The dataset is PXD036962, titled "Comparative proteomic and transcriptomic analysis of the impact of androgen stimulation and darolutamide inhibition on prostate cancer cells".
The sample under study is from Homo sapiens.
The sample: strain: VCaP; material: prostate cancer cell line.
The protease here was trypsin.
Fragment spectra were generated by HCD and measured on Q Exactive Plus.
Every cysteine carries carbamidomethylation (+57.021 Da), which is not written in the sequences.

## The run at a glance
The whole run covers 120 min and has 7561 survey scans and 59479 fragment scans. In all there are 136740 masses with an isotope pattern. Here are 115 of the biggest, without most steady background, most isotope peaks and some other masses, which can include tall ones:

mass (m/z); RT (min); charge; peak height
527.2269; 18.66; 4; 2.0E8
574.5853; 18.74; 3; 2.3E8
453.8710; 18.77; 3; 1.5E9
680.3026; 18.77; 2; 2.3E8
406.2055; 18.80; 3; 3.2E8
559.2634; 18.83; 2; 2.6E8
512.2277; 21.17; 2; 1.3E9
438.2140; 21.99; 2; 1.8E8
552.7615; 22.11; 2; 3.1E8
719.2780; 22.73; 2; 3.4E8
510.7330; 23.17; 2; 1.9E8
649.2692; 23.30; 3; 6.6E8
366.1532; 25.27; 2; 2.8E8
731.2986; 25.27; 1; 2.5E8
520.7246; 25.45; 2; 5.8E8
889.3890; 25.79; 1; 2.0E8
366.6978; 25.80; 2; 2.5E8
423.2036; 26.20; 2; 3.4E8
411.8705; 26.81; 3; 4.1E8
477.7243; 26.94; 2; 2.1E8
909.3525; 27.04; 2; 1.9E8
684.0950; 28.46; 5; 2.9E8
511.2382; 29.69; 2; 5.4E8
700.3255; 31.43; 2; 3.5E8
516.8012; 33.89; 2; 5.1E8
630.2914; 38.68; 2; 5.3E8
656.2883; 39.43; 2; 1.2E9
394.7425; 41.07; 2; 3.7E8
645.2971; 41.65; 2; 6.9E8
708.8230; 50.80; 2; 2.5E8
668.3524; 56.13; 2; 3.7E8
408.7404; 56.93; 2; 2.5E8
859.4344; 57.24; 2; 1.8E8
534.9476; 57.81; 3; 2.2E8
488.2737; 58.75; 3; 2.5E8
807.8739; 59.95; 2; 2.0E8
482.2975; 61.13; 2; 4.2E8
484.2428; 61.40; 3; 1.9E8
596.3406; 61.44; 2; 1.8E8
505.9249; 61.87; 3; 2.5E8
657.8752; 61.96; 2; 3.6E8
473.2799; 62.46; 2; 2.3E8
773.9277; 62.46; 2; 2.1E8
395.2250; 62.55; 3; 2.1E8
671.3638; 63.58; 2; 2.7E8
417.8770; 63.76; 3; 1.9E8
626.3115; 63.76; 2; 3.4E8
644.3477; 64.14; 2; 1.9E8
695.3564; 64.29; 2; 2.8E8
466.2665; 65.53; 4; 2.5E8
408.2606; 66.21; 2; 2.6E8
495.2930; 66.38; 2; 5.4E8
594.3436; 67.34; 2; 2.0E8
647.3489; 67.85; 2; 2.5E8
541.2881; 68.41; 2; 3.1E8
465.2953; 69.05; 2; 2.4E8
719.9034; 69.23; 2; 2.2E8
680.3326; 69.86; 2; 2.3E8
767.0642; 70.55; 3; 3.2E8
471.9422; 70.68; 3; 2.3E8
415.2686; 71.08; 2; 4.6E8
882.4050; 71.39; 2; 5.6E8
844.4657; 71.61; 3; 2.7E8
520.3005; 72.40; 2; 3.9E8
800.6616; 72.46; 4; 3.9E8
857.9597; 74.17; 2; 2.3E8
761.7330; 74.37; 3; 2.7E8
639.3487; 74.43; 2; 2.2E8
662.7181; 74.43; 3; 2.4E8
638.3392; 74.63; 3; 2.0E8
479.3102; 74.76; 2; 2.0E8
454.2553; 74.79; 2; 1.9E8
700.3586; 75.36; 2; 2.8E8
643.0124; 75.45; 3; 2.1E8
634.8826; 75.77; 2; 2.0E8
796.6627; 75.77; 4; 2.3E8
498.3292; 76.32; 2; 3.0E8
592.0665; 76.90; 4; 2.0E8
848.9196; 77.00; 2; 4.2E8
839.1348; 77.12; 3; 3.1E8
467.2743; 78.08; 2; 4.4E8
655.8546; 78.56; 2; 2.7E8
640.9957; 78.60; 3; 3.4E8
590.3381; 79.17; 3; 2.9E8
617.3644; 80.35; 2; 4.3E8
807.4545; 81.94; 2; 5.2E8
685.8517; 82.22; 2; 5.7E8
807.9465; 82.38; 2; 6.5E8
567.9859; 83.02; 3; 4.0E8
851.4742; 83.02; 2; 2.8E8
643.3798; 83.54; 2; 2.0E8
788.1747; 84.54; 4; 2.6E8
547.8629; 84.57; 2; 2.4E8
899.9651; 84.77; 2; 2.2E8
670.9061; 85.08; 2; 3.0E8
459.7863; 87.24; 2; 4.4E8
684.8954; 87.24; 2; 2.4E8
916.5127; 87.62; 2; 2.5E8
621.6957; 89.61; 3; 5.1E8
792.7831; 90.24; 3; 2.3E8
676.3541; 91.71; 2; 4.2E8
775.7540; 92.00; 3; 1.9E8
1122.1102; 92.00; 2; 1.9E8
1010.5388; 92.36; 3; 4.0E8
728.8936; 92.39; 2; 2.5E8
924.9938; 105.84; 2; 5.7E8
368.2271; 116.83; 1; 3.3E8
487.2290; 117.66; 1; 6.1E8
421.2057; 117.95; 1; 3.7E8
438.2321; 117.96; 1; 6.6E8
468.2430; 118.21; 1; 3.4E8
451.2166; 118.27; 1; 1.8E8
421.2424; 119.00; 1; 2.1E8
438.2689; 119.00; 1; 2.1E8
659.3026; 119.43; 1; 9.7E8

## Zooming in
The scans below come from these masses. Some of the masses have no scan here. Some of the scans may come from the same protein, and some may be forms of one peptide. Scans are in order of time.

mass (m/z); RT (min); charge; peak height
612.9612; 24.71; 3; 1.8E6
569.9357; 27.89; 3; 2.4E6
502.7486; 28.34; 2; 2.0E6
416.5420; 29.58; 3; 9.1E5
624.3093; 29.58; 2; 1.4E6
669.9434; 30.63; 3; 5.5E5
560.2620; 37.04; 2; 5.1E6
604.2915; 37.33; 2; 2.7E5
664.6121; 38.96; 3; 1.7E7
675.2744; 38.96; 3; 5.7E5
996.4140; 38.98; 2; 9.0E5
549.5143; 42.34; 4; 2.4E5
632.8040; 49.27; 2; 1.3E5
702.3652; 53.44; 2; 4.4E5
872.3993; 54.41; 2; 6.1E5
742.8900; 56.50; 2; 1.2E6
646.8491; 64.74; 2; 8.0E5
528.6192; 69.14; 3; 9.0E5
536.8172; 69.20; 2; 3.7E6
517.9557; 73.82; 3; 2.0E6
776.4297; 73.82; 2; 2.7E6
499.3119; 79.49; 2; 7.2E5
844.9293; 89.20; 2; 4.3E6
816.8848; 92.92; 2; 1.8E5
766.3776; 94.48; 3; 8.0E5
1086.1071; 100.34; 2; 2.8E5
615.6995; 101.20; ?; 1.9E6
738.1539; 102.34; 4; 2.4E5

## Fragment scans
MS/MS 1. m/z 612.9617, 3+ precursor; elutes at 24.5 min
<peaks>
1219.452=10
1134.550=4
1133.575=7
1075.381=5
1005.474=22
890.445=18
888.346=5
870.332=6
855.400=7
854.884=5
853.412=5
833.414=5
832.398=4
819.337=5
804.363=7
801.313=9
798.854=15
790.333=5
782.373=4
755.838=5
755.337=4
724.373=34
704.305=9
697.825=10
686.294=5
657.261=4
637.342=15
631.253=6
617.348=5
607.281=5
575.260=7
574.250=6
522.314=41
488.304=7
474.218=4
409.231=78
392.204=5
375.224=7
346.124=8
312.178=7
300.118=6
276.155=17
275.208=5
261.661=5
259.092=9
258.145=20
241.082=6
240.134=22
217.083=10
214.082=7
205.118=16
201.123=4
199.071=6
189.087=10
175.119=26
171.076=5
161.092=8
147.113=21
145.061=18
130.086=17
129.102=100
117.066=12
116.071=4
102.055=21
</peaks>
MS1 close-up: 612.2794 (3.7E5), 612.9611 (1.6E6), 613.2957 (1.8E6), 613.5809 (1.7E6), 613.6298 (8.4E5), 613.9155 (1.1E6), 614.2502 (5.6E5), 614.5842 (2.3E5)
Ions assigned:
| m/z | ion |
|---|---|
| 102.055 | imm(E) |
| 129.102 | y1-H2O |
| 130.086 | y1-NH3 |
| 147.113 | y1 |
| 258.145 | y2-H2O |
| 276.155 | y2 |
| 346.124 | int. SEE |
| 375.224 | y3 |
| 474.218 | b8++ |
| 488.304 | y4 |
| 575.260 | b5 |
| 607.281 | prec-NH3+++ |
| 617.348 | y5 |
| 686.294 | b6-H2O |
| 704.305 | b6 |
| 804.363 | y14++ |
| 832.398 | b7 |
| 833.414 | y7 |
| 854.884 | y15++ |
| 890.445 | y8 |
| 1005.474 | y9 |
| 1133.575 | y10 |
Best match: KTSEEEKN(+0.98)GSEELVEK
Certainty: near certain, 99%
Not ruled out: -

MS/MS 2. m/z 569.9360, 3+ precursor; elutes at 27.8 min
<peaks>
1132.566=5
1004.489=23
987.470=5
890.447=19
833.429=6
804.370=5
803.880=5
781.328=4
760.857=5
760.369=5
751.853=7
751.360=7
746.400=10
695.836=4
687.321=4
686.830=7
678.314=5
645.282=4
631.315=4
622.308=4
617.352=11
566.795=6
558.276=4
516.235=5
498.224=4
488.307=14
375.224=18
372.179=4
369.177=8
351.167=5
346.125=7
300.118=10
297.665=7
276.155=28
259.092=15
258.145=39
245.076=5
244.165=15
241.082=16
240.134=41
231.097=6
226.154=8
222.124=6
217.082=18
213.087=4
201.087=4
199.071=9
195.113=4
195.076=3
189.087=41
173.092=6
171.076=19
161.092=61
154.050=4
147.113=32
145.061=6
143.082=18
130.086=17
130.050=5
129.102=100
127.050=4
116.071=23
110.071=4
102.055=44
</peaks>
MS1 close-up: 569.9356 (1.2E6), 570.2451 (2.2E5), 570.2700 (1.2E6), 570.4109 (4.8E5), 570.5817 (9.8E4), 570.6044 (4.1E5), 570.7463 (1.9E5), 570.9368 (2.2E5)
Compared with scan 1, this peptide measures about 129.08 Da lighter. Shared peaks include that scan's y1, y2, y3, y4, y5, y7 and y8. Moved by the same mass: scan 1's y10 to 1004.489 (y9 here).
Ions assigned:
| m/z | ion |
|---|---|
| 102.055 | imm(E) |
| 127.050 | int. GS-H2O |
| 129.102 | y1-H2O |
| 130.086 | y1-NH3 |
| 145.061 | int. GS |
| 147.113 | y1 |
| 161.092 | a2 |
| 171.076 | b2-H2O |
| 189.087 | b2 |
| 199.071 | int. SE-H2O |
| 217.082 | int. SE |
| 231.097 | int. EE-CO |
| 241.082 | int. EE-H2O |
| 258.145 | y2-H2O |
| 259.092 | int. EE |
| 276.155 | y2 |
| 300.118 | b3-H2O |
| 346.125 | int. SEE |
| 372.179 | int. EEL |
| 375.224 | y3 |
| 488.307 | y4 |
| 558.276 | y10-NH3++ |
| 566.795 | y10++ |
| 617.352 | y5 |
| 622.308 | y11-H2O++ |
| 631.315 | y11++ |
| 686.830 | y12-H2O++ |
| 687.321 | y12-NH3++ |
| 695.836 | y12++ |
| 746.400 | y6 |
| 751.360 | y13-H2O++ |
| 751.853 | y13-NH3++ |
| 760.369 | y13++ |
| 803.880 | y14++ |
| 833.429 | y7 |
| 890.447 | y8 |
| 987.470 | y9-NH3 |
| 1004.489 | y9 |
Best match: TSEEEKNGSEELVEK
Certainty: near certain, 99%
Not ruled out: -

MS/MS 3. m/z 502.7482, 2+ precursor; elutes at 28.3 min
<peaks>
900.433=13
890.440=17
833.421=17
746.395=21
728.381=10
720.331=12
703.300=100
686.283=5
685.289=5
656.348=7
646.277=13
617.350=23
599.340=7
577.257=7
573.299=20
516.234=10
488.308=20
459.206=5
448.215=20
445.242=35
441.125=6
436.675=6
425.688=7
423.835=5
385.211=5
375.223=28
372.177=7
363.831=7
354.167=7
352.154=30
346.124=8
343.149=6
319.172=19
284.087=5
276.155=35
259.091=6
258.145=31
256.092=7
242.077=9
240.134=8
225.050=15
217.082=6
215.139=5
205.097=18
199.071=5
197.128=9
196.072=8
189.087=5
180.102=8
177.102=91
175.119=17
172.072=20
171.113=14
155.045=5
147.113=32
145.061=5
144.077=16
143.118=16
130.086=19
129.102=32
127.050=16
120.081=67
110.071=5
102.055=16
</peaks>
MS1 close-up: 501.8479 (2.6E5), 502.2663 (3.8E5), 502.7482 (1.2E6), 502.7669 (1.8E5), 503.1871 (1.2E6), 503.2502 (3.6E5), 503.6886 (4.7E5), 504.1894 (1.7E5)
Relative to scan 2, this peptide measures about 703.30 Da lighter. Recurring here: that scan's y1, y2, y3, y4, y5, y6, y7 and y8.
Ions assigned:
| m/z | ion |
|---|---|
| 102.055 | imm(E) |
| 129.102 | y1-H2O |
| 130.086 | y1-NH3 |
| 144.077 | a2 |
| 147.113 | y1 |
| 155.045 | b2-NH3 |
| 172.072 | b2 |
| 242.077 | b3-NH3 |
| 258.145 | y2-H2O |
| 276.155 | y2 |
| 346.124 | int. SEE |
| 354.167 | int. EEL-H2O |
| 372.177 | int. EEL |
| 375.223 | y3 |
| 459.206 | int. SEEL |
| 488.308 | y4 |
| 599.340 | y5-H2O |
| 617.350 | y5 |
| 728.381 | y6-H2O |
| 746.395 | y6 |
| 833.421 | y7 |
| 890.440 | y8 |
Best match: NGSEELVEK
Certainty: near certain, 99%
Not ruled out: -

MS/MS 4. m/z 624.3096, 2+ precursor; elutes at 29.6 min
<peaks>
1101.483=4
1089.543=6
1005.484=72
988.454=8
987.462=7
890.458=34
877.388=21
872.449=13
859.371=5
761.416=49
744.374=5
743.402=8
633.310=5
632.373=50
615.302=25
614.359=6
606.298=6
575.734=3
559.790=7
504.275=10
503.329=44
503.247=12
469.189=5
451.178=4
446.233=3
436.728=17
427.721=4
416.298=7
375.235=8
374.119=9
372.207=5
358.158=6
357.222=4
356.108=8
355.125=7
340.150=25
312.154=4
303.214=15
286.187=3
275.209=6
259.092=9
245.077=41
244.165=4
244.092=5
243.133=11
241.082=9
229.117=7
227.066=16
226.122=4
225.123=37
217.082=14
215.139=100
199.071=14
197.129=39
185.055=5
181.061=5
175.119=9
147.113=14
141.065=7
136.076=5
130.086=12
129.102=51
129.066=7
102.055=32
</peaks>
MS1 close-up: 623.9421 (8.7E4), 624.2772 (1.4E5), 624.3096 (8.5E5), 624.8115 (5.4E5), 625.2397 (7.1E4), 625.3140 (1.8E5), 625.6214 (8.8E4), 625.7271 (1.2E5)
Ions assigned:
| m/z | ion |
|---|---|
| 102.055 | a1 |
| 129.102 | y1-H2O |
| 130.086 | y1-NH3 |
| 147.113 | y1 |
| 199.071 | int. ES-H2O |
| 215.139 | a2 |
| 217.082 | int. ES |
| 225.123 | b2-H2O |
| 227.066 | int. DE-H2O |
| 229.117 | int. LD |
| 241.082 | int. EE-H2O |
| 243.133 | b2 |
| 245.077 | int. DE |
| 259.092 | int. EE |
| 286.187 | y2-NH3 |
| 303.214 | y2 |
| 340.150 | b3-H2O |
| 356.108 | int. DEE-H2O |
| 357.222 | int. SIR |
| 358.158 | b3 |
| 372.207 | y6-H2O++ |
| 374.119 | int. DEE |
| 416.298 | y3 |
| 436.728 | y7-H2O++ |
| 469.189 | b4-H2O |
| 503.247 | y8++ |
| 503.329 | y4 |
| 559.790 | y9++ |
| 614.359 | y5-H2O |
| 615.302 | prec-H2O++ |
| 632.373 | y5 |
| 743.402 | y6-H2O |
| 761.416 | y6 |
| 872.449 | y7-H2O |
| 890.458 | y7 |
| 988.454 | y8-NH3 |
| 1005.484 | y8 |
Best match: ELDEEESIRK
Certainty: near certain, 99%
Not ruled out: -

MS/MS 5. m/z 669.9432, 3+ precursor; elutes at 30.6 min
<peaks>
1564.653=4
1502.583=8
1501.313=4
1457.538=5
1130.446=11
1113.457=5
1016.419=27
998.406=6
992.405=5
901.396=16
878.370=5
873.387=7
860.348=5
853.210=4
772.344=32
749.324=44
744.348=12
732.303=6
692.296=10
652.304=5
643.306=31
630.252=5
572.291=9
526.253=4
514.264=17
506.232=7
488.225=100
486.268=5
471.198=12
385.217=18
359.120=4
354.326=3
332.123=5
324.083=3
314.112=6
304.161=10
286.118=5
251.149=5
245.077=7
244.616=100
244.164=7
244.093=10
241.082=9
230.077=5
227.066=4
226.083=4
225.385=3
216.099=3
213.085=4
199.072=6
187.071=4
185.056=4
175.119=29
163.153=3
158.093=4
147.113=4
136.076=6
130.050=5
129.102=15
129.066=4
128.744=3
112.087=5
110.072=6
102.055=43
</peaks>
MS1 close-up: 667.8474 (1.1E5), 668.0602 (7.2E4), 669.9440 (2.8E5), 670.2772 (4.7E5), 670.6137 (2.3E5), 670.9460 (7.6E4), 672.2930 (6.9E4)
Ions assigned:
| m/z | ion |
|---|---|
| 102.055 | imm(E) |
| 112.087 | imm(R-NH3) |
| 158.093 | y1-NH3 |
| 175.119 | y1 |
| 187.071 | int. EG |
| 216.099 | int. NE-CO |
| 226.083 | int. NE-H2O |
| 227.066 | int. DE-H2O |
| 230.077 | int. DN |
| 244.093 | int. NE |
| 244.616 | y3-H2O++ |
| 245.077 | int. DE |
| 304.161 | y2 |
| 314.112 | int. EW(+15.99)-H2O |
| 332.123 | int. EW(+15.99) |
| 359.120 | int. EDN |
| 385.217 | b3 |
| 486.268 | a4 |
| 488.225 | y3-H2O |
| 506.232 | y3 |
| 514.264 | b4 |
| 630.252 | b10++ |
| 643.306 | b5 |
| 692.296 | y5 |
| 732.303 | y6-NH3 |
| 744.348 | a6 |
| 749.324 | y6 |
| 772.344 | b6 |
| 860.348 | y7-H2O |
| 878.370 | y7 |
| 901.396 | b7 |
| 992.405 | y8 |
| 998.406 | b8-H2O |
| 1016.419 | b8 |
| 1130.446 | b9 |
| 1502.583 | b13 |
Best match: RLDEEEEDNEGGEW(+15.99)ER
Certainty: very likely, 90%
Not ruled out: -

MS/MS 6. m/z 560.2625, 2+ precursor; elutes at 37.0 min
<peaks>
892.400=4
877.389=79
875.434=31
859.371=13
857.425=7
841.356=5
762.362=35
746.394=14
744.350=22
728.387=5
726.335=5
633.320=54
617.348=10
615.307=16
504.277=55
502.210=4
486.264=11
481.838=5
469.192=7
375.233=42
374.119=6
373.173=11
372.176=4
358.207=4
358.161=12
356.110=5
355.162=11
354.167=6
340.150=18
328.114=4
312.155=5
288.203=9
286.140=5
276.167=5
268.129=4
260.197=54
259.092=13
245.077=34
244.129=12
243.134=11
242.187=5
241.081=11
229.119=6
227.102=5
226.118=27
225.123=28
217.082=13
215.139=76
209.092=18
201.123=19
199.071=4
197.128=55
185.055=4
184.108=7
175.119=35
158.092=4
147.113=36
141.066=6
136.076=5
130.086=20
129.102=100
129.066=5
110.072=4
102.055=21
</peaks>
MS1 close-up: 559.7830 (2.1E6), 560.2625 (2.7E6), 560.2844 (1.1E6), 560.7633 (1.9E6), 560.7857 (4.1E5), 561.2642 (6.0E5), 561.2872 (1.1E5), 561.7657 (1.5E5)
Against scan 4, the neutral mass is about 128.09 Da lighter. Shared peaks include that scan's b2 and b3. Moved by the same mass: scan 4's y2 to 175.119 (y1 here), y3 to 288.203 (y2 here), y4 to 375.233 (y3 here), y5 to 504.277 (y4 here), y6 to 633.320 (y5 here).
Ions assigned:
| m/z | ion |
|---|---|
| 102.055 | a1 |
| 158.092 | y1-NH3 |
| 175.119 | y1 |
| 199.071 | int. ES-H2O |
| 201.123 | int. SI |
| 215.139 | a2 |
| 217.082 | int. ES |
| 225.123 | b2-H2O |
| 229.119 | int. LD |
| 241.081 | int. EE-H2O |
| 243.134 | b2 |
| 244.129 | y4-NH3++ |
| 245.077 | int. DE |
| 259.092 | int. EE |
| 288.203 | y2 |
| 340.150 | b3-H2O |
| 356.110 | int. DEE-H2O |
| 358.161 | b3 |
| 358.207 | y3-NH3 |
| 373.173 | y6-NH3++ |
| 374.119 | int. DEE |
| 375.233 | y3 |
| 469.192 | b4-H2O |
| 486.264 | y4-H2O |
| 504.277 | y4 |
| 615.307 | y5-H2O |
| 633.320 | y5 |
| 744.350 | y6-H2O |
| 762.362 | y6 |
| 859.371 | y7-H2O |
| 877.389 | y7 |
Best match: ELDEEESIR
Certainty: near certain, 99%
Not ruled out: -

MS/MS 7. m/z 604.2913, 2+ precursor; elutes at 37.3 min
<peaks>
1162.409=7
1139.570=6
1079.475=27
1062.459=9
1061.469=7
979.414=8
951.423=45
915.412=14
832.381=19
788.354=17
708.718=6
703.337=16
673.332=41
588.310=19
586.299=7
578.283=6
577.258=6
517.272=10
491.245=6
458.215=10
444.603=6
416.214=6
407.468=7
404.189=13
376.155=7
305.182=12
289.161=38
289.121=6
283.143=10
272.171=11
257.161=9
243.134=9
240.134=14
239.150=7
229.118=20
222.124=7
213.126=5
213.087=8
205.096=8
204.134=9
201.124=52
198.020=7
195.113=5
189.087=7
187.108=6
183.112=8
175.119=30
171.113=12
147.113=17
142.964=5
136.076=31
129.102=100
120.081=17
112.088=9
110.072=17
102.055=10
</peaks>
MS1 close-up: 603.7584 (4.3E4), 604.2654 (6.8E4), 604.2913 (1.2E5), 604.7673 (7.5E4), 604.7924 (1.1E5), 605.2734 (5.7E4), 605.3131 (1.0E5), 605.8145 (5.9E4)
Ions assigned:
| m/z | ion |
|---|---|
| 112.088 | imm(R-NH3) |
| 120.081 | imm(F) |
| 136.076 | imm(Y) |
| 175.119 | y1 |
| 239.150 | b2-H2O |
| 240.134 | b2-NH3 |
| 257.161 | b2 |
| 586.299 | y4 |
| 673.332 | y5 |
| 788.354 | y6 |
| 951.423 | y7 |
| 1061.469 | y8-H2O |
| 1062.459 | y8-NH3 |
| 1079.475 | y8 |
Best match: KQYDSFTYR
Certainty: near certain, 99%
Not ruled out: -
Apparently also in the isolation window: DIM(+15.99)EDAIDNR [z=2] - b2 229.118, y2 289.161, b3 376.155, y3 404.189, y4 517.272, y5 588.310, y6 703.337, y7 832.381, y8 979.414

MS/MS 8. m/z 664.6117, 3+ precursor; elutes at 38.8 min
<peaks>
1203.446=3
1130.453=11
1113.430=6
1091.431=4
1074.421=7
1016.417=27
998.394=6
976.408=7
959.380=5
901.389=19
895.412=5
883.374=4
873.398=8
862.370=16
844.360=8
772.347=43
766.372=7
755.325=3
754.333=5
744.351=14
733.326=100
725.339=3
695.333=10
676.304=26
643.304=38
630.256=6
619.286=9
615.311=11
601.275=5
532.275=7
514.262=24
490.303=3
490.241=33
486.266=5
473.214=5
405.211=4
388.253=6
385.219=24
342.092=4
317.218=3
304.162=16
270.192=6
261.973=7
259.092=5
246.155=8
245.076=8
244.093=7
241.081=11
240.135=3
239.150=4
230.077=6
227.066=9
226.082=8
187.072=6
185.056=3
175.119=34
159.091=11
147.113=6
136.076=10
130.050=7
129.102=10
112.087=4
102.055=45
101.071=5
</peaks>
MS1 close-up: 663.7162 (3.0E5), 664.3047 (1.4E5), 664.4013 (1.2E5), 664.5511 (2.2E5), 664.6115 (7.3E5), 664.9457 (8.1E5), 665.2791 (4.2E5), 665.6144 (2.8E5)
Relative to scan 5, the neutral mass is about 15.99 Da lighter. The peaks in common include that scan's b5, b6, b7, b8, b9, b10++, y1 and y2. Shifted by that mass: scan 5's y3 to 490.241, y5 to 676.304, y6 to 733.326, y7 to 862.370, y8 to 976.408.
Ions assigned:
| m/z | ion |
|---|---|
| 102.055 | imm(E) |
| 112.087 | imm(R-NH3) |
| 159.091 | imm(W) |
| 175.119 | y1 |
| 187.072 | int. EG |
| 226.082 | int. NE-H2O |
| 227.066 | int. DE-H2O |
| 230.077 | int. DN |
| 241.081 | int. EE-H2O |
| 244.093 | int. NE |
| 245.076 | int. DE |
| 259.092 | int. EE |
| 270.192 | b2 |
| 304.162 | y2 |
| 385.219 | b3 |
| 473.214 | y3-NH3 |
| 486.266 | a4 |
| 490.241 | y3 |
| 514.262 | b4 |
| 601.275 | y4-H2O |
| 615.311 | a5 |
| 619.286 | y4 |
| 630.256 | b10++ |
| 643.304 | b5 |
| 676.304 | y5 |
| 733.326 | y6 |
| 744.351 | a6 |
| 754.333 | b6-H2O |
| 755.325 | b6-NH3 |
| 772.347 | b6 |
| 844.360 | y7-H2O |
| 862.370 | y7 |
| 873.398 | a7 |
| 883.374 | b7-H2O |
| 901.389 | b7 |
| 959.380 | y8-NH3 |
| 976.408 | y8 |
| 1016.417 | b8 |
| 1074.421 | y9-NH3 |
| 1091.431 | y9 |
| 1113.430 | b9-NH3 |
| 1130.453 | b9 |
| 1203.446 | y10-NH3 |
Best match: RLDEEEEDNEGGEWER
Certainty: near certain, 99%
Not ruled out: -

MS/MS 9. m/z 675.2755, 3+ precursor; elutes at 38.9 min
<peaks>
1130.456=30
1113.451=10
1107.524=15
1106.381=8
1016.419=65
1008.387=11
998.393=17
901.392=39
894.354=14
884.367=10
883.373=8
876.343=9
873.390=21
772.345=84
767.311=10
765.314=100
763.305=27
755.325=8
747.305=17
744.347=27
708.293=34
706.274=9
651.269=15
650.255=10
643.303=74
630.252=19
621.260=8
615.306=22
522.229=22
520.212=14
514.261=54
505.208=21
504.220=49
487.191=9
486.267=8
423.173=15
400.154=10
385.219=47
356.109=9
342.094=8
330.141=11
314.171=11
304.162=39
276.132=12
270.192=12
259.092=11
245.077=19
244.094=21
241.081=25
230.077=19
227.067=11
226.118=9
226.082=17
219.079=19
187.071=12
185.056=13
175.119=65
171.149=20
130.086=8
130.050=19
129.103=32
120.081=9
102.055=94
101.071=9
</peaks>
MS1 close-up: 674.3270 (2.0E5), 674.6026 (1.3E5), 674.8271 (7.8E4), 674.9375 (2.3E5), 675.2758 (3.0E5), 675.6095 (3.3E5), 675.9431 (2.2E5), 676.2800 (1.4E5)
Against scan 8, the neutral mass is about 31.99 Da heavier. Shared peaks include that scan's b5, b6, b7, b8, b9, b10++, y1 and y2. Moved by the same mass: scan 8's y3 to 522.229, y4 to 651.269, y5 to 708.293, y6 to 765.314, y7 to 894.354.
Ions assigned:
| m/z | ion |
|---|---|
| 102.055 | imm(E) |
| 175.119 | y1 |
| 187.071 | int. EG |
| 226.082 | int. NE-H2O |
| 227.067 | int. DE-H2O |
| 230.077 | int. DN |
| 241.081 | int. EE-H2O |
| 244.094 | int. NE |
| 245.077 | int. DE |
| 259.092 | int. EE |
| 270.192 | b2 |
| 304.162 | y2 |
| 385.219 | b3 |
| 486.267 | a4 |
| 504.220 | y3-H2O |
| 505.208 | y3-NH3 |
| 514.261 | b4 |
| 522.229 | y3 |
| 615.306 | a5 |
| 630.252 | b10++ |
| 643.303 | b5 |
| 650.255 | b11-NH3++ |
| 651.269 | y4 |
| 708.293 | y5 |
| 744.347 | a6 |
| 747.305 | y6-H2O |
| 755.325 | b6-NH3 |
| 765.314 | y6 |
| 772.345 | b6 |
| 873.390 | a7 |
| 876.343 | y7-H2O |
| 883.373 | b7-H2O |
| 884.367 | b7-NH3 |
| 894.354 | y7 |
| 901.392 | b7 |
| 998.393 | b8-H2O |
| 1016.419 | b8 |
| 1130.456 | b9 |
Best match: RLDEEEEDNEGGEW(+31.99)ER
Certainty: very likely, 90%
Not ruled out: -

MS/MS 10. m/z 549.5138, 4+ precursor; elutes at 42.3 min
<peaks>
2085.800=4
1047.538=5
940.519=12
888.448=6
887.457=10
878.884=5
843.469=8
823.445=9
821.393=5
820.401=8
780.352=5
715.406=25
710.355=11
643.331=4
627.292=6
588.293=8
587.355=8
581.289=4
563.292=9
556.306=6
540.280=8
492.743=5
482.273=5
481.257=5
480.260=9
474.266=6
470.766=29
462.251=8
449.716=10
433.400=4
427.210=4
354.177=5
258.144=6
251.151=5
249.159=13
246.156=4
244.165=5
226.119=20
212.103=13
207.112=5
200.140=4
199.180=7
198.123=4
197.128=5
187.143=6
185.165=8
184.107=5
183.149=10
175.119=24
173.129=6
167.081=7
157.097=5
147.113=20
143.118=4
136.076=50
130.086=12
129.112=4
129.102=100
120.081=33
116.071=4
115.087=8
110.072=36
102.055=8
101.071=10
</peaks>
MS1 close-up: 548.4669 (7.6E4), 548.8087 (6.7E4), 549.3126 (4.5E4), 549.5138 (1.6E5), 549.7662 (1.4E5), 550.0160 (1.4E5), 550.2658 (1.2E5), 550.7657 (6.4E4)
Ions assigned:
| m/z | ion |
|---|---|
| 102.055 | imm(E) |
| 110.072 | imm(H) |
| 120.081 | imm(F) |
| 129.112 | imm(R) |
| 136.076 | imm(Y) |
| 175.119 | y1 |
| 246.156 | y2 |
| 480.260 | y4 |
| 563.292 | y5-CH4SO |
| 627.292 | y5 |
| 823.445 | y7-CH4SO |
| 878.884 | y14++ |
| 887.457 | y7 |
| 1047.538 | y9-CH4SO |
Best match: KVPNSEEYHSHLFM(+15.99)AYAR
Certainty: very likely, 90%
Not ruled out: -

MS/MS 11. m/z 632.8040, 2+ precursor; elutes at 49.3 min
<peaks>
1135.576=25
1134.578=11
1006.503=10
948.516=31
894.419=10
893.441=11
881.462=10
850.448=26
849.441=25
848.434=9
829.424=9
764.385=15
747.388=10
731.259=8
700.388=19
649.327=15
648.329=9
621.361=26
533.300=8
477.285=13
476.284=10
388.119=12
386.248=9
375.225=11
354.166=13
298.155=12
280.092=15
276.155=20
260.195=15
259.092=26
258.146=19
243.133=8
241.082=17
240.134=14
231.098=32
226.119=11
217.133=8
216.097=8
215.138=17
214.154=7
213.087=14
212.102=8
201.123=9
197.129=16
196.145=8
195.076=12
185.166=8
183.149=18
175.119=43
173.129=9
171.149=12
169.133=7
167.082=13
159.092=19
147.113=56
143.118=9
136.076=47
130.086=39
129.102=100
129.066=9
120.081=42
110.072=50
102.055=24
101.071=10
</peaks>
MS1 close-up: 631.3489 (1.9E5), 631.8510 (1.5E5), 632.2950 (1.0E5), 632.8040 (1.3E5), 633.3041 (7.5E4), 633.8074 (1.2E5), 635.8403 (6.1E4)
Ions assigned:
| m/z | ion |
|---|---|
| 102.055 | a1 |
| 129.102 | y1-H2O |
| 130.086 | y1-NH3 |
| 147.113 | y1 |
| 231.098 | a2 |
| 241.082 | b2-H2O |
| 258.146 | y2-H2O |
| 259.092 | b2 |
| 276.155 | y2 |
| 354.166 | b3-H2O |
| 375.225 | y3 |
| 700.388 | y6-CH4SO |
| 764.385 | y6 |
| 893.441 | y7 |
| 1006.503 | y8 |
| 1135.576 | y9 |
Best match: EELEEM(+15.99)LVEK
Certainty: near certain, 99%
Not ruled out: -

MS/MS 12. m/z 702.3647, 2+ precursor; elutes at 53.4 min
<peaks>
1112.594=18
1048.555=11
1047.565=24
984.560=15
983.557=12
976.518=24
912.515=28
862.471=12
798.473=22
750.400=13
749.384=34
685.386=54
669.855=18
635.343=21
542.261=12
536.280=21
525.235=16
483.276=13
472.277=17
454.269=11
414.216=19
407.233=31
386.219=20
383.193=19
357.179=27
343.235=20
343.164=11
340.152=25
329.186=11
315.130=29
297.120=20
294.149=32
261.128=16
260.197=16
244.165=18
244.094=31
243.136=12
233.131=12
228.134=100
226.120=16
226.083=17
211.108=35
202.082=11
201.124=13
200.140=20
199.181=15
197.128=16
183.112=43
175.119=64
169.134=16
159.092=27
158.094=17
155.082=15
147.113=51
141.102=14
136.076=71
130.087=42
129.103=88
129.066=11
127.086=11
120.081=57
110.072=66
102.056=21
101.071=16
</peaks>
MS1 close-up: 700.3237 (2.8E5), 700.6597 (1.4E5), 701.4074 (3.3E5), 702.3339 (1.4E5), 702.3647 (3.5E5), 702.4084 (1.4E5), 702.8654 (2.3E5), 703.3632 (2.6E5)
Ions assigned:
| m/z | ion |
|---|---|
| 102.056 | imm(E) |
| 129.103 | y1-H2O |
| 130.087 | y1-NH3 |
| 147.113 | y1 |
| 200.140 | a2 |
| 211.108 | b2-NH3 |
| 228.134 | b2 |
| 294.149 | y2 |
| 297.120 | int. NEA-H2O |
| 315.130 | int. NEA |
| 329.186 | a3 |
| 340.152 | b3-NH3 |
| 343.164 | int. NVE |
| 343.235 | y3-CH4SO |
| 357.179 | b3 |
| 407.233 | y3 |
| 472.277 | y4-CH4SO |
| 525.235 | b5-NH3 |
| 536.280 | y4 |
| 542.261 | b5 |
| 635.343 | y5 |
| 685.386 | y6-CH4SO |
| 749.384 | y6 |
| 798.473 | y7-CH4SO |
| 862.471 | y7 |
| 912.515 | y8-CH4SO |
| 976.518 | y8 |
| 983.557 | y9-CH4SO |
| 1047.565 | y9 |
| 1112.594 | y10-CH4SO |
Best match: LNEANLNVELM(+15.99)K
Certainty: near certain, 99%
Not ruled out: -

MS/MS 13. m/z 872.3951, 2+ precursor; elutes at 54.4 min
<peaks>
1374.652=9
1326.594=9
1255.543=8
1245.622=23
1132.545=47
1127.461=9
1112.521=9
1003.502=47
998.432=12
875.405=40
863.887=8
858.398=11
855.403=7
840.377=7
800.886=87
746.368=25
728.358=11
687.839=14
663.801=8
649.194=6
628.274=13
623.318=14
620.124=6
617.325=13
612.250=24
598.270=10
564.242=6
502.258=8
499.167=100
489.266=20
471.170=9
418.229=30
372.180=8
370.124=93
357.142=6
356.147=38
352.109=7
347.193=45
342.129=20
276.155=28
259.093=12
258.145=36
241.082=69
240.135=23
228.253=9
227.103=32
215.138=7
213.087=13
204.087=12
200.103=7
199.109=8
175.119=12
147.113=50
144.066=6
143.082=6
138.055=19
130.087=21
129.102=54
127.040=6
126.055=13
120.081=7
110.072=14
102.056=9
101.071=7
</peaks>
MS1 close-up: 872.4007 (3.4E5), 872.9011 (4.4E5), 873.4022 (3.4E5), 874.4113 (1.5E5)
Ions assigned:
| m/z | ion |
|---|---|
| 101.071 | imm(Q) |
| 102.056 | imm(E) |
| 129.102 | y1-H2O |
| 130.087 | y1-NH3 |
| 143.082 | int. AA |
| 147.113 | y1 |
| 199.109 | int. PE-CO |
| 200.103 | int. QA |
| 213.087 | a2 |
| 227.103 | int. PE |
| 241.082 | b2 |
| 258.145 | y2-H2O |
| 259.093 | int. EE |
| 276.155 | y2 |
| 342.129 | a3 |
| 347.193 | y3 |
| 356.147 | int. PEE |
| 370.124 | b3 |
| 418.229 | y4 |
| 471.170 | a4 |
| 489.266 | y5 |
| 499.167 | b4 |
| 502.258 | y9++ |
| 564.242 | b9++ |
| 598.270 | int. PEEIE |
| 612.250 | b5 |
| 617.325 | y6 |
| 623.318 | y11++ |
| 628.274 | b10++ |
| 687.839 | y12++ |
| 728.358 | y7-H2O |
| 746.368 | y7 |
| 800.886 | y14++ |
| 863.887 | prec-NH3++ |
| 875.405 | y8 |
| 998.432 | b8 |
| 1003.502 | y9 |
| 1127.461 | b9 |
| 1132.545 | y10 |
| 1245.622 | y11 |
| 1255.543 | b10 |
Best match: (+27.99)-DPEEIEKEEQAAAEK
Certainty: very likely, 85%
Not ruled out: -

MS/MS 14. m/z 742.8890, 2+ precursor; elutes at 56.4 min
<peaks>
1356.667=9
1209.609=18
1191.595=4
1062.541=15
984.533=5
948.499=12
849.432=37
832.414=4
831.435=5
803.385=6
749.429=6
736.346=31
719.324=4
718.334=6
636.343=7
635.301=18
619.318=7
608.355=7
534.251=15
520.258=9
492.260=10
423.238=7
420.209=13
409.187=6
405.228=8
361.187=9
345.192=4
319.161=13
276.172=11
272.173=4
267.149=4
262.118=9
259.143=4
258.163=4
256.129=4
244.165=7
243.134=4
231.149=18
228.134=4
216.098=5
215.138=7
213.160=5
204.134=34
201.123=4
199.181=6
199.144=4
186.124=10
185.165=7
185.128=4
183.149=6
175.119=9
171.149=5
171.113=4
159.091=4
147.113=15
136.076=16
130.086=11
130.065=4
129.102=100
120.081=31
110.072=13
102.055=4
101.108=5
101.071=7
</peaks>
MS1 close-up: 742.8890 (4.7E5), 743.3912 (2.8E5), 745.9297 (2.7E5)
Ions assigned:
| m/z | ion |
|---|---|
| 101.108 | a1 |
| 120.081 | imm(F) |
| 129.102 | y1-H2O |
| 130.086 | y1-NH3 |
| 147.113 | y1 |
| 185.165 | int. VL-CO |
| 186.124 | y2-H2O |
| 204.134 | y2 |
| 213.160 | int. VL |
| 215.138 | int. LT |
| 216.098 | int. TN |
| 258.163 | b2-H2O |
| 259.143 | b2-NH3 |
| 262.118 | int. FN |
| 276.172 | b2 |
| 319.161 | y3 |
| 361.187 | int. FNV |
| 405.228 | b3-H2O |
| 409.187 | int. FFN |
| 420.209 | y4 |
| 423.238 | b3 |
| 520.258 | b4-NH3 |
| 534.251 | y5 |
| 619.318 | b5-NH3 |
| 635.301 | y6 |
| 718.334 | y7-H2O |
| 719.324 | y7-NH3 |
| 736.346 | y7 |
| 749.429 | b6 |
| 849.432 | y8 |
| 948.499 | y9 |
| 1062.541 | y10 |
| 1191.595 | y11-H2O |
| 1209.609 | y11 |
| 1356.667 | y12 |
Best match: KFFNVLTTNTDGK
Certainty: near certain, 99%
Not ruled out: -

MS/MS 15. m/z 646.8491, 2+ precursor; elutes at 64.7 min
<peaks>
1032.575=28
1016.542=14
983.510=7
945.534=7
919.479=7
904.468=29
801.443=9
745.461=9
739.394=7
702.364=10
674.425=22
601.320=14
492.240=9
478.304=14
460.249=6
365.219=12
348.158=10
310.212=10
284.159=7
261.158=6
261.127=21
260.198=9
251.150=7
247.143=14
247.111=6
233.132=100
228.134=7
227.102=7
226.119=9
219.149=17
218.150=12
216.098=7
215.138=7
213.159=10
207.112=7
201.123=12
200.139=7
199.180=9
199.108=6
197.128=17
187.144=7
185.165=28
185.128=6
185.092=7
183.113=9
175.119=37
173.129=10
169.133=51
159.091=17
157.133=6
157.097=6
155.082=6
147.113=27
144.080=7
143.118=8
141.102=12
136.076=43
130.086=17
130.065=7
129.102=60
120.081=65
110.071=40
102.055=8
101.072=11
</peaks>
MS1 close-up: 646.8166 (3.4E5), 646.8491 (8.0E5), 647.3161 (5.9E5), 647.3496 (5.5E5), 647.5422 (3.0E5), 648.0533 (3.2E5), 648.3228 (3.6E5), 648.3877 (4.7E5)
Ions assigned:
| m/z | ion |
|---|---|
| 102.055 | imm(E) |
| 120.081 | imm(F) |
| 129.102 | y1-H2O |
| 130.086 | y1-NH3 |
| 147.113 | y1 |
| 197.128 | b2-CH4SO |
| 200.139 | y2-H2O |
| 201.123 | y2-NH3 |
| 218.150 | y2 |
| 233.132 | a2 |
| 261.127 | b2 |
| 284.159 | b3-CH4SO |
| 310.212 | int. PVL |
| 348.158 | b3 |
| 365.219 | y3 |
| 478.304 | y4 |
| 674.425 | y6 |
| 745.461 | y7 |
| 945.534 | y9 |
| 1032.575 | y10 |
Best match: M(+15.99)ISAEAPVLFAK
Certainty: near certain, 99%
Not ruled out: -

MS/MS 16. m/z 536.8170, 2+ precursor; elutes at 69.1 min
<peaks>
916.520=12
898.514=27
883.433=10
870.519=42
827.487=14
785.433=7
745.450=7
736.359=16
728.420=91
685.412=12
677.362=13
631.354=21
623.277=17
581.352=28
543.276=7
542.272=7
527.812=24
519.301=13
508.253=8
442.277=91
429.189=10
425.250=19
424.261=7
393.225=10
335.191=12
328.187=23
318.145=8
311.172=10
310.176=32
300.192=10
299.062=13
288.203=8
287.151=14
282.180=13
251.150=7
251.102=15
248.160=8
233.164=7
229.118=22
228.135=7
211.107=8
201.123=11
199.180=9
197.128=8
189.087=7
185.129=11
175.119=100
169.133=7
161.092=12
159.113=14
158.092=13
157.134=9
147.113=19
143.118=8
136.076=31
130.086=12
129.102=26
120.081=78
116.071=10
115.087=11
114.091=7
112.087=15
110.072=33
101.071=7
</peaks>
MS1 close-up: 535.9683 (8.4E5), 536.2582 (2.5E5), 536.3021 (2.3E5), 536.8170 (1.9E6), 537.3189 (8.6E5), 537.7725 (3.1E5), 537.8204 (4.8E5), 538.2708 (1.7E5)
Ions assigned:
| m/z | ion |
|---|---|
| 112.087 | imm(R-NH3) |
| 114.091 | a1 |
| 120.081 | imm(F) |
| 158.092 | y1-NH3 |
| 175.119 | y1 |
| 201.123 | a2 |
| 211.107 | b2-H2O |
| 229.118 | b2 |
| 288.203 | y2 |
| 300.192 | a3 |
| 310.176 | b3-H2O |
| 328.187 | b3 |
| 393.225 | b7++ |
| 425.250 | y4-NH3 |
| 442.277 | y4 |
| 527.812 | prec-H2O++ |
| 581.352 | y5-NH3 |
| 631.354 | b5 |
| 728.420 | b6 |
| 745.450 | y6 |
| 785.433 | b7 |
| 827.487 | y7-NH3 |
| 870.519 | a8 |
| 898.514 | b8 |
Best match: (+27.99)-ISVFRPGLR
Certainty: very likely, 90%
Not ruled out: -

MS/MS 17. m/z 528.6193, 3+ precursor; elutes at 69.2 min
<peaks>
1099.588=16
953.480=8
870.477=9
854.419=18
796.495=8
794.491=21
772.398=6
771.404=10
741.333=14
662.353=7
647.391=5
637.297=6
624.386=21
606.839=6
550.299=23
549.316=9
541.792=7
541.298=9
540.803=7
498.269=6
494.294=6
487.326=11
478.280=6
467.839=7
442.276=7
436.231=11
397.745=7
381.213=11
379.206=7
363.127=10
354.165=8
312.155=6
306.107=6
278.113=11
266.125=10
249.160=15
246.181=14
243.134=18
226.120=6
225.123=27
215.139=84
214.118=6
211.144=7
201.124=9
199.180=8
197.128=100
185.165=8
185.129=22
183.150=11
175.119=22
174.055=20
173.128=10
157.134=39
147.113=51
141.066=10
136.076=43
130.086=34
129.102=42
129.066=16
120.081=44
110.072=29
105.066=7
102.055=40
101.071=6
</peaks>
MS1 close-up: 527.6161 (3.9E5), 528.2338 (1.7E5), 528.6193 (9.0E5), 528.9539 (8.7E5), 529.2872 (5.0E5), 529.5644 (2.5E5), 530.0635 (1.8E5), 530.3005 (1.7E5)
Ions assigned:
| m/z | ion |
|---|---|
| 101.071 | imm(Q) |
| 102.055 | a1 |
| 110.072 | imm(H) |
| 129.102 | y1-H2O |
| 130.086 | y1-NH3 |
| 147.113 | y1 |
| 173.128 | int. IS-CO |
| 201.124 | int. IS |
| 215.139 | a2 |
| 225.123 | b2-H2O |
| 243.134 | b2 |
| 246.181 | y2 |
| 266.125 | int. HQ |
| 278.113 | int. SW(+31.99)-CO |
| 306.107 | int. SW(+31.99) |
| 354.165 | b3-H2O |
| 363.127 | int. SW(+31.99)G |
| 379.206 | int. LHQ |
| 397.745 | y7++ |
| 436.231 | int. GLHQ |
| 478.280 | int. HQIV |
| 487.326 | y4 |
| 498.269 | y8-NH3++ |
| 541.298 | y9-H2O++ |
| 541.792 | y9-NH3++ |
| 550.299 | y9++ |
| 606.839 | y10++ |
| 624.386 | y5 |
| 662.353 | y11-H2O++ |
| 794.491 | y7 |
| 1099.588 | y9 |
Best match: ELEISW(+31.99)GLHQIVK
Certainty: very likely, 90%
Not ruled out: -

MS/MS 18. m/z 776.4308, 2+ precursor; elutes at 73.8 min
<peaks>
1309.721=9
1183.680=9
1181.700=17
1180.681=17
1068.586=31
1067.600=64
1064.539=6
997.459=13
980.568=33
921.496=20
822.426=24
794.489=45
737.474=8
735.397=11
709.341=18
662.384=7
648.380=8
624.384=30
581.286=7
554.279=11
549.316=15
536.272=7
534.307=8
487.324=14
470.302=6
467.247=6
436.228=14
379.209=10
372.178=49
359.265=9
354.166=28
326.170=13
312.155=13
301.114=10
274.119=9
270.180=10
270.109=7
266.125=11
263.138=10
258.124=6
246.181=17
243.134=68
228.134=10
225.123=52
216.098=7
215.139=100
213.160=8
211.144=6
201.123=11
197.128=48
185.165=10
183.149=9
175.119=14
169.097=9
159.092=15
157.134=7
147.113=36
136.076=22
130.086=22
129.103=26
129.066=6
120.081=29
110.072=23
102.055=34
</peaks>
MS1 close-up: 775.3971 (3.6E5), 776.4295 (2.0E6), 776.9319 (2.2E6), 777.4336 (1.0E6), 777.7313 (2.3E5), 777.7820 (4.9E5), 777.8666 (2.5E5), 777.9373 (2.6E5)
Compared with scan 17, this peptide measures about 31.99 Da lighter. Shared peaks include scan 17's b2, y1, y2, y4, y5 and y7. Shifted by that mass, divided by the ion's charge: that scan's y9 to 1067.600, y9++ to 534.307.
Ions assigned:
| m/z | ion |
|---|---|
| 102.055 | a1 |
| 110.072 | imm(H) |
| 129.103 | y1-H2O |
| 130.086 | y1-NH3 |
| 147.113 | y1 |
| 159.092 | imm(W) |
| 185.165 | int. IV-CO |
| 201.123 | int. IS |
| 213.160 | int. IV |
| 215.139 | a2 |
| 225.123 | b2-H2O |
| 243.134 | b2 |
| 246.181 | y2 |
| 266.125 | int. HQ |
| 274.119 | int. SW |
| 354.166 | b3-H2O |
| 359.265 | y3 |
| 372.178 | b3 |
| 379.209 | int. LHQ |
| 436.228 | int. GLHQ |
| 467.247 | b4-H2O |
| 470.302 | y4-NH3 |
| 487.324 | y4 |
| 534.307 | y9++ |
| 554.279 | b5-H2O |
| 624.384 | y5 |
| 737.474 | y6 |
| 794.489 | y7 |
| 980.568 | y8 |
| 1067.600 | y9 |
| 1180.681 | y10 |
| 1309.721 | y11 |
Best match: ELEISWGLHQIVK
Certainty: near certain, 99%
Not ruled out: -

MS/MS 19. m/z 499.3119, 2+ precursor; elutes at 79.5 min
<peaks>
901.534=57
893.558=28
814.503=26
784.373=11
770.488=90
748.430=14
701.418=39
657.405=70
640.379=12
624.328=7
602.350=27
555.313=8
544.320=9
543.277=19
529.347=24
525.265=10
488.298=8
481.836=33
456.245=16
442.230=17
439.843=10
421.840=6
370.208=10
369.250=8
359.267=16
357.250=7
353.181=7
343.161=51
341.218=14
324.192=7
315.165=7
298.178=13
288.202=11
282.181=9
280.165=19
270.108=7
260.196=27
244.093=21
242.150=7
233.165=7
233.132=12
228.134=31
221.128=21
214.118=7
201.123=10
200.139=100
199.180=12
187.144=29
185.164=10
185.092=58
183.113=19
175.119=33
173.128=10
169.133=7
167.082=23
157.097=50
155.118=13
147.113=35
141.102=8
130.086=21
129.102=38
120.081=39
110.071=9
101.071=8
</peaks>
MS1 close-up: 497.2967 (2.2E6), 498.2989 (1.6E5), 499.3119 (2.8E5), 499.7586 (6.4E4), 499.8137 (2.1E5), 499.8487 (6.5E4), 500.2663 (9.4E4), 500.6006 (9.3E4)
Ions assigned:
| m/z | ion |
|---|---|
| 101.071 | imm(Q) |
| 175.119 | y1 |
| 200.139 | a2 |
| 228.134 | b2 |
| 288.202 | y2 |
| 324.192 | b3-NH3 |
| 341.218 | b3 |
| 370.208 | int. LQQ |
| 529.347 | y4 |
| 640.379 | y5-NH3 |
| 657.405 | y5 |
| 770.488 | y6 |
Best match: NLLQQLIR
Certainty: near certain, 98%
Not ruled out: -

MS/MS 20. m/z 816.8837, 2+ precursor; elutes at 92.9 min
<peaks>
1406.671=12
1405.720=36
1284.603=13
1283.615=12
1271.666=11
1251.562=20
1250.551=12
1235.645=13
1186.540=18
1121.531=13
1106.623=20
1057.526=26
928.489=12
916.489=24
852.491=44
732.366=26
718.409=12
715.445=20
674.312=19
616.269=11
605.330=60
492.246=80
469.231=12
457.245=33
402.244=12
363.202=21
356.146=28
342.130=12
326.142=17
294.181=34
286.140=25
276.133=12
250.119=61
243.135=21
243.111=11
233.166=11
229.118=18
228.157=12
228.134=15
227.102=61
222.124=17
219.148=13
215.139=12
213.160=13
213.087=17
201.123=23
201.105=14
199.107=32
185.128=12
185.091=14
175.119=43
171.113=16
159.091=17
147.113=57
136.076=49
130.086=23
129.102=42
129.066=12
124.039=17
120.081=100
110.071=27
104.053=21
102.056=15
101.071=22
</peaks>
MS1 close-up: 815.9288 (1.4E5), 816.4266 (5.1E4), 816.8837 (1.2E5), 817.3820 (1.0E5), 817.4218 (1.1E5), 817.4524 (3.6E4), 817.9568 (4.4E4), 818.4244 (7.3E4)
Ions assigned:
| m/z | ion |
|---|---|
| 101.071 | imm(Q) |
| 102.056 | imm(E) |
| 104.053 | imm(M) |
| 120.081 | imm(F) |
| 129.102 | y1-H2O |
| 130.086 | y1-NH3 |
| 136.076 | imm(Y) |
| 147.113 | y1 |
| 171.113 | b2 |
| 286.140 | b3 |
| 294.181 | y2 |
| 342.130 | int. DPE |
| 356.146 | int. PEE |
| 457.245 | y3 |
| 469.231 | int. PEEL |
| 674.312 | y10++ |
| 732.366 | y5 |
| 928.489 | y7-CH4SO |
| 1121.531 | y8 |
Best match: LGDPEELM(+15.99)FQYFK
Certainty: near certain, 99%
Not ruled out: -

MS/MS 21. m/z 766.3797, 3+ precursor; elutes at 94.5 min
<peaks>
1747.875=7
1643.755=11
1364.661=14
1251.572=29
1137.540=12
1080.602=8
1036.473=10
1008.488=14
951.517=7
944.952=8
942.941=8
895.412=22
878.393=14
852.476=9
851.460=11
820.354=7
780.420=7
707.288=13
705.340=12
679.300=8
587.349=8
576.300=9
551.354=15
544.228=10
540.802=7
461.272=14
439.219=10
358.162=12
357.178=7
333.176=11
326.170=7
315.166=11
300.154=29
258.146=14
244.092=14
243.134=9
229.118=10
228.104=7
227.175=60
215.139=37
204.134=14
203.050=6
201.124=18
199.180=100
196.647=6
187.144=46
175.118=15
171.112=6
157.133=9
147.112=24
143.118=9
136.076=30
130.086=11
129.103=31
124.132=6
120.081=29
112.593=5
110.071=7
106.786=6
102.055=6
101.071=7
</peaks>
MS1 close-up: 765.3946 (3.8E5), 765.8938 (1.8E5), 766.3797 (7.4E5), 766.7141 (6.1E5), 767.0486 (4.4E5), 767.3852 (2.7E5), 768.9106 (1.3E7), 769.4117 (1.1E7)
Ions assigned:
| m/z | ion |
|---|---|
| 102.055 | imm(E) |
| 129.103 | y1-H2O |
| 130.086 | y1-NH3 |
| 136.076 | imm(Y) |
| 147.112 | y1 |
| 199.180 | a2 |
| 201.124 | int. DL-CO |
| 204.134 | y2 |
| 215.139 | int. LE-CO |
| 227.175 | b2 |
| 229.118 | int. DL |
| 243.134 | int. LE |
| 244.092 | int. NE |
| 258.146 | int. KE |
| 300.154 | int. LAD |
| 315.166 | y3-H2O |
| 333.176 | y3 |
| 357.178 | int. LNE |
| 358.162 | int. DLE |
| 461.272 | y4 |
| 576.300 | y5 |
| 705.340 | y6 |
| 878.393 | y7-NH3 |
| 895.412 | y7 |
| 942.941 | y15++ |
| 1008.488 | y8 |
| 1137.540 | y9 |
| 1251.572 | y10 |
| 1364.661 | y11 |
Best match: ILADLEDYLNELW(+3.99)EDKEGK
Certainty: very likely, 90%
Not ruled out: -

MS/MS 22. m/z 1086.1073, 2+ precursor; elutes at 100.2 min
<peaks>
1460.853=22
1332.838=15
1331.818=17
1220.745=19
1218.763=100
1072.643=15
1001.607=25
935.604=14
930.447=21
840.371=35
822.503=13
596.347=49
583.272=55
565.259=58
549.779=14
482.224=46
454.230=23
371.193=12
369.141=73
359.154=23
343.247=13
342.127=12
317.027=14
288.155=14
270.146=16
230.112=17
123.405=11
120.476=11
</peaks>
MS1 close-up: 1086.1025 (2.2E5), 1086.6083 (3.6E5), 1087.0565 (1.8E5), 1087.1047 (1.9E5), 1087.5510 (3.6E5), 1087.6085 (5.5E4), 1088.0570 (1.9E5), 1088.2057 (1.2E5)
Ions assigned:
| m/z | ion |
|---|---|
| 230.112 | int. TQ |
| 359.154 | int. TQE |
| 369.141 | b4 |
| 371.193 | int. QEL |
| 454.230 | a5 |
| 482.224 | b5 |
| 565.259 | b6-H2O |
| 583.272 | b6 |
| 596.347 | y5 |
| 840.371 | b8 |
| 935.604 | y8 |
| 1218.763 | y11 |
Best match: (-17.03)-QAADLTQELPSVLLLHQLAK
Certainty: very likely, 90%
Not ruled out: -

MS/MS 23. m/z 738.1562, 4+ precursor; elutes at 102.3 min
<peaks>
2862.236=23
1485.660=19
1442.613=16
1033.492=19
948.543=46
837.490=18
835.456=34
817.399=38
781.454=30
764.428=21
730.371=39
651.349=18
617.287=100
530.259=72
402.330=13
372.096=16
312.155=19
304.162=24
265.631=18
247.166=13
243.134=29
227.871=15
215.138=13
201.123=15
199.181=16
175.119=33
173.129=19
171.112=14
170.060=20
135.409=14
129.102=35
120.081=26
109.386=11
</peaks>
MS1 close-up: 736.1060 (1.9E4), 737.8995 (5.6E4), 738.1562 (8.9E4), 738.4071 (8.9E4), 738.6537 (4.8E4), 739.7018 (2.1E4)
Ions assigned:
| m/z | ion |
|---|---|
| 171.112 | b2 |
| 173.129 | int. SL-CO |
| 175.119 | y1 |
| 201.123 | int. SL |
| 215.138 | int. LE-CO |
| 243.134 | int. LE |
| 265.631 | y4++ |
| 304.162 | y2 |
| 530.259 | y4 |
| 617.287 | y5 |
| 651.349 | b6 |
| 730.371 | y6 |
| 764.428 | b7 |
| 817.399 | y7 |
| 835.456 | b8 |
| 837.490 | b15++ |
| 948.543 | b9 |
| 1033.492 | y9 |
Best match: GLETHLIALKLEELILEDTSLSPEER selected as M+1
Certainty: near certain, 99%
Not ruled out: -

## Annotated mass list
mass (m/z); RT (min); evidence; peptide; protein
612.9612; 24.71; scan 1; KTSEEEKN(+0.98)GSEELVEK; ILKAP
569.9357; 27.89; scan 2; TSEEEKNGSEELVEK; ILKAP
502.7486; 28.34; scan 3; NGSEELVEK; ILKAP
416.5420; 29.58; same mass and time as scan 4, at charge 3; ELDEEESIRK; KIFBP
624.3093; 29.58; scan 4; ELDEEESIRK; KIFBP
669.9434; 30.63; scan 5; RLDEEEEDNEGGEW(+15.99)ER; EIF3C
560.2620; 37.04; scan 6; ELDEEESIR; KIFBP
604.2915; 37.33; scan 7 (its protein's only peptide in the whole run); KQYDSFTYR; TMED3 (rests on one peptide)
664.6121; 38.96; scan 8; RLDEEEEDNEGGEWER; EIF3C
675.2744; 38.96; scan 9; RLDEEEEDNEGGEW(+31.99)ER; EIF3C
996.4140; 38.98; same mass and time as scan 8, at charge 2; RLDEEEEDNEGGEWER; EIF3C
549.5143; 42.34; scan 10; KVPNSEEYHSHLFM(+15.99)AYAR; NAA25
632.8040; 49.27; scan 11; EELEEM(+15.99)LVEK; MRPS9
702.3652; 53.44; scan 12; LNEANLNVELM(+15.99)K; SCYL1
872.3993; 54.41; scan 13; (+27.99)-DPEEIEKEEQAAAEK; RPSA (or a close relative)
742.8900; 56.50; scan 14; KFFNVLTTNTDGK; GGH
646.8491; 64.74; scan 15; M(+15.99)ISAEAPVLFAK; NFYC
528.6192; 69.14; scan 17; ELEISW(+31.99)GLHQIVK; SCYL1
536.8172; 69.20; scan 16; (+27.99)-ISVFRPGLR; SSBP1
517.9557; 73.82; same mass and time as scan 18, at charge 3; ELEISWGLHQIVK; SCYL1
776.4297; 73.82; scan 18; ELEISWGLHQIVK; SCYL1
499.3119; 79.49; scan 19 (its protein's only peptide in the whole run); NLLQQLIR; SNX13 (rests on one peptide)
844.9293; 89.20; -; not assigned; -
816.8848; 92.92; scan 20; LGDPEELM(+15.99)FQYFK; NAA25
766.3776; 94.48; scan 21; ILADLEDYLNELW(+3.99)EDKEGK; EIF3C (or a close relative)
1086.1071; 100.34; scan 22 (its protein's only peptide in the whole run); (-17.03)-QAADLTQELPSVLLLHQLAK; B3GLCT (rests on one peptide)
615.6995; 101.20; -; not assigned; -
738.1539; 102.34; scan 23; GLETHLIALKLEELILEDTSLSPEER selected as M+1; NAA25

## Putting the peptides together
- Scans 1, 2 and 3: 3 peptides of Integrin-linked kinase-associated serine/threonine phosphatase 2C (ILKAP, Q9H0C8). These scans cover residues 80-95 of its 392 residues.
- Scans 4 and 6: 2 peptides of KIF-binding protein (KIFBP, Q96EK5). These scans cover residues 351-360 of its 621 residues.
- Scans 5, 8, 9 and 21: 2 peptides of Eukaryotic translation initiation factor 3 subunit C (EIF3C, Q99613). These scans cover residues 109-127 and 288-303 of its 913 residues. 1 of the peptides could also come from a close relative.
- Scans 10, 20 and 23: 3 peptides of N-alpha-acetyltransferase 25, NatB auxiliary subunit (NAA25, Q14CX7). These scans cover residues 108-125, 345-357 and 910-935 of its 972 residues.
- Scans 12, 17 and 18: 2 peptides of N-terminal kinase-like protein (SCYL1, Q96KG9). These scans cover residues 114-126 and 419-430 of its 808 residues.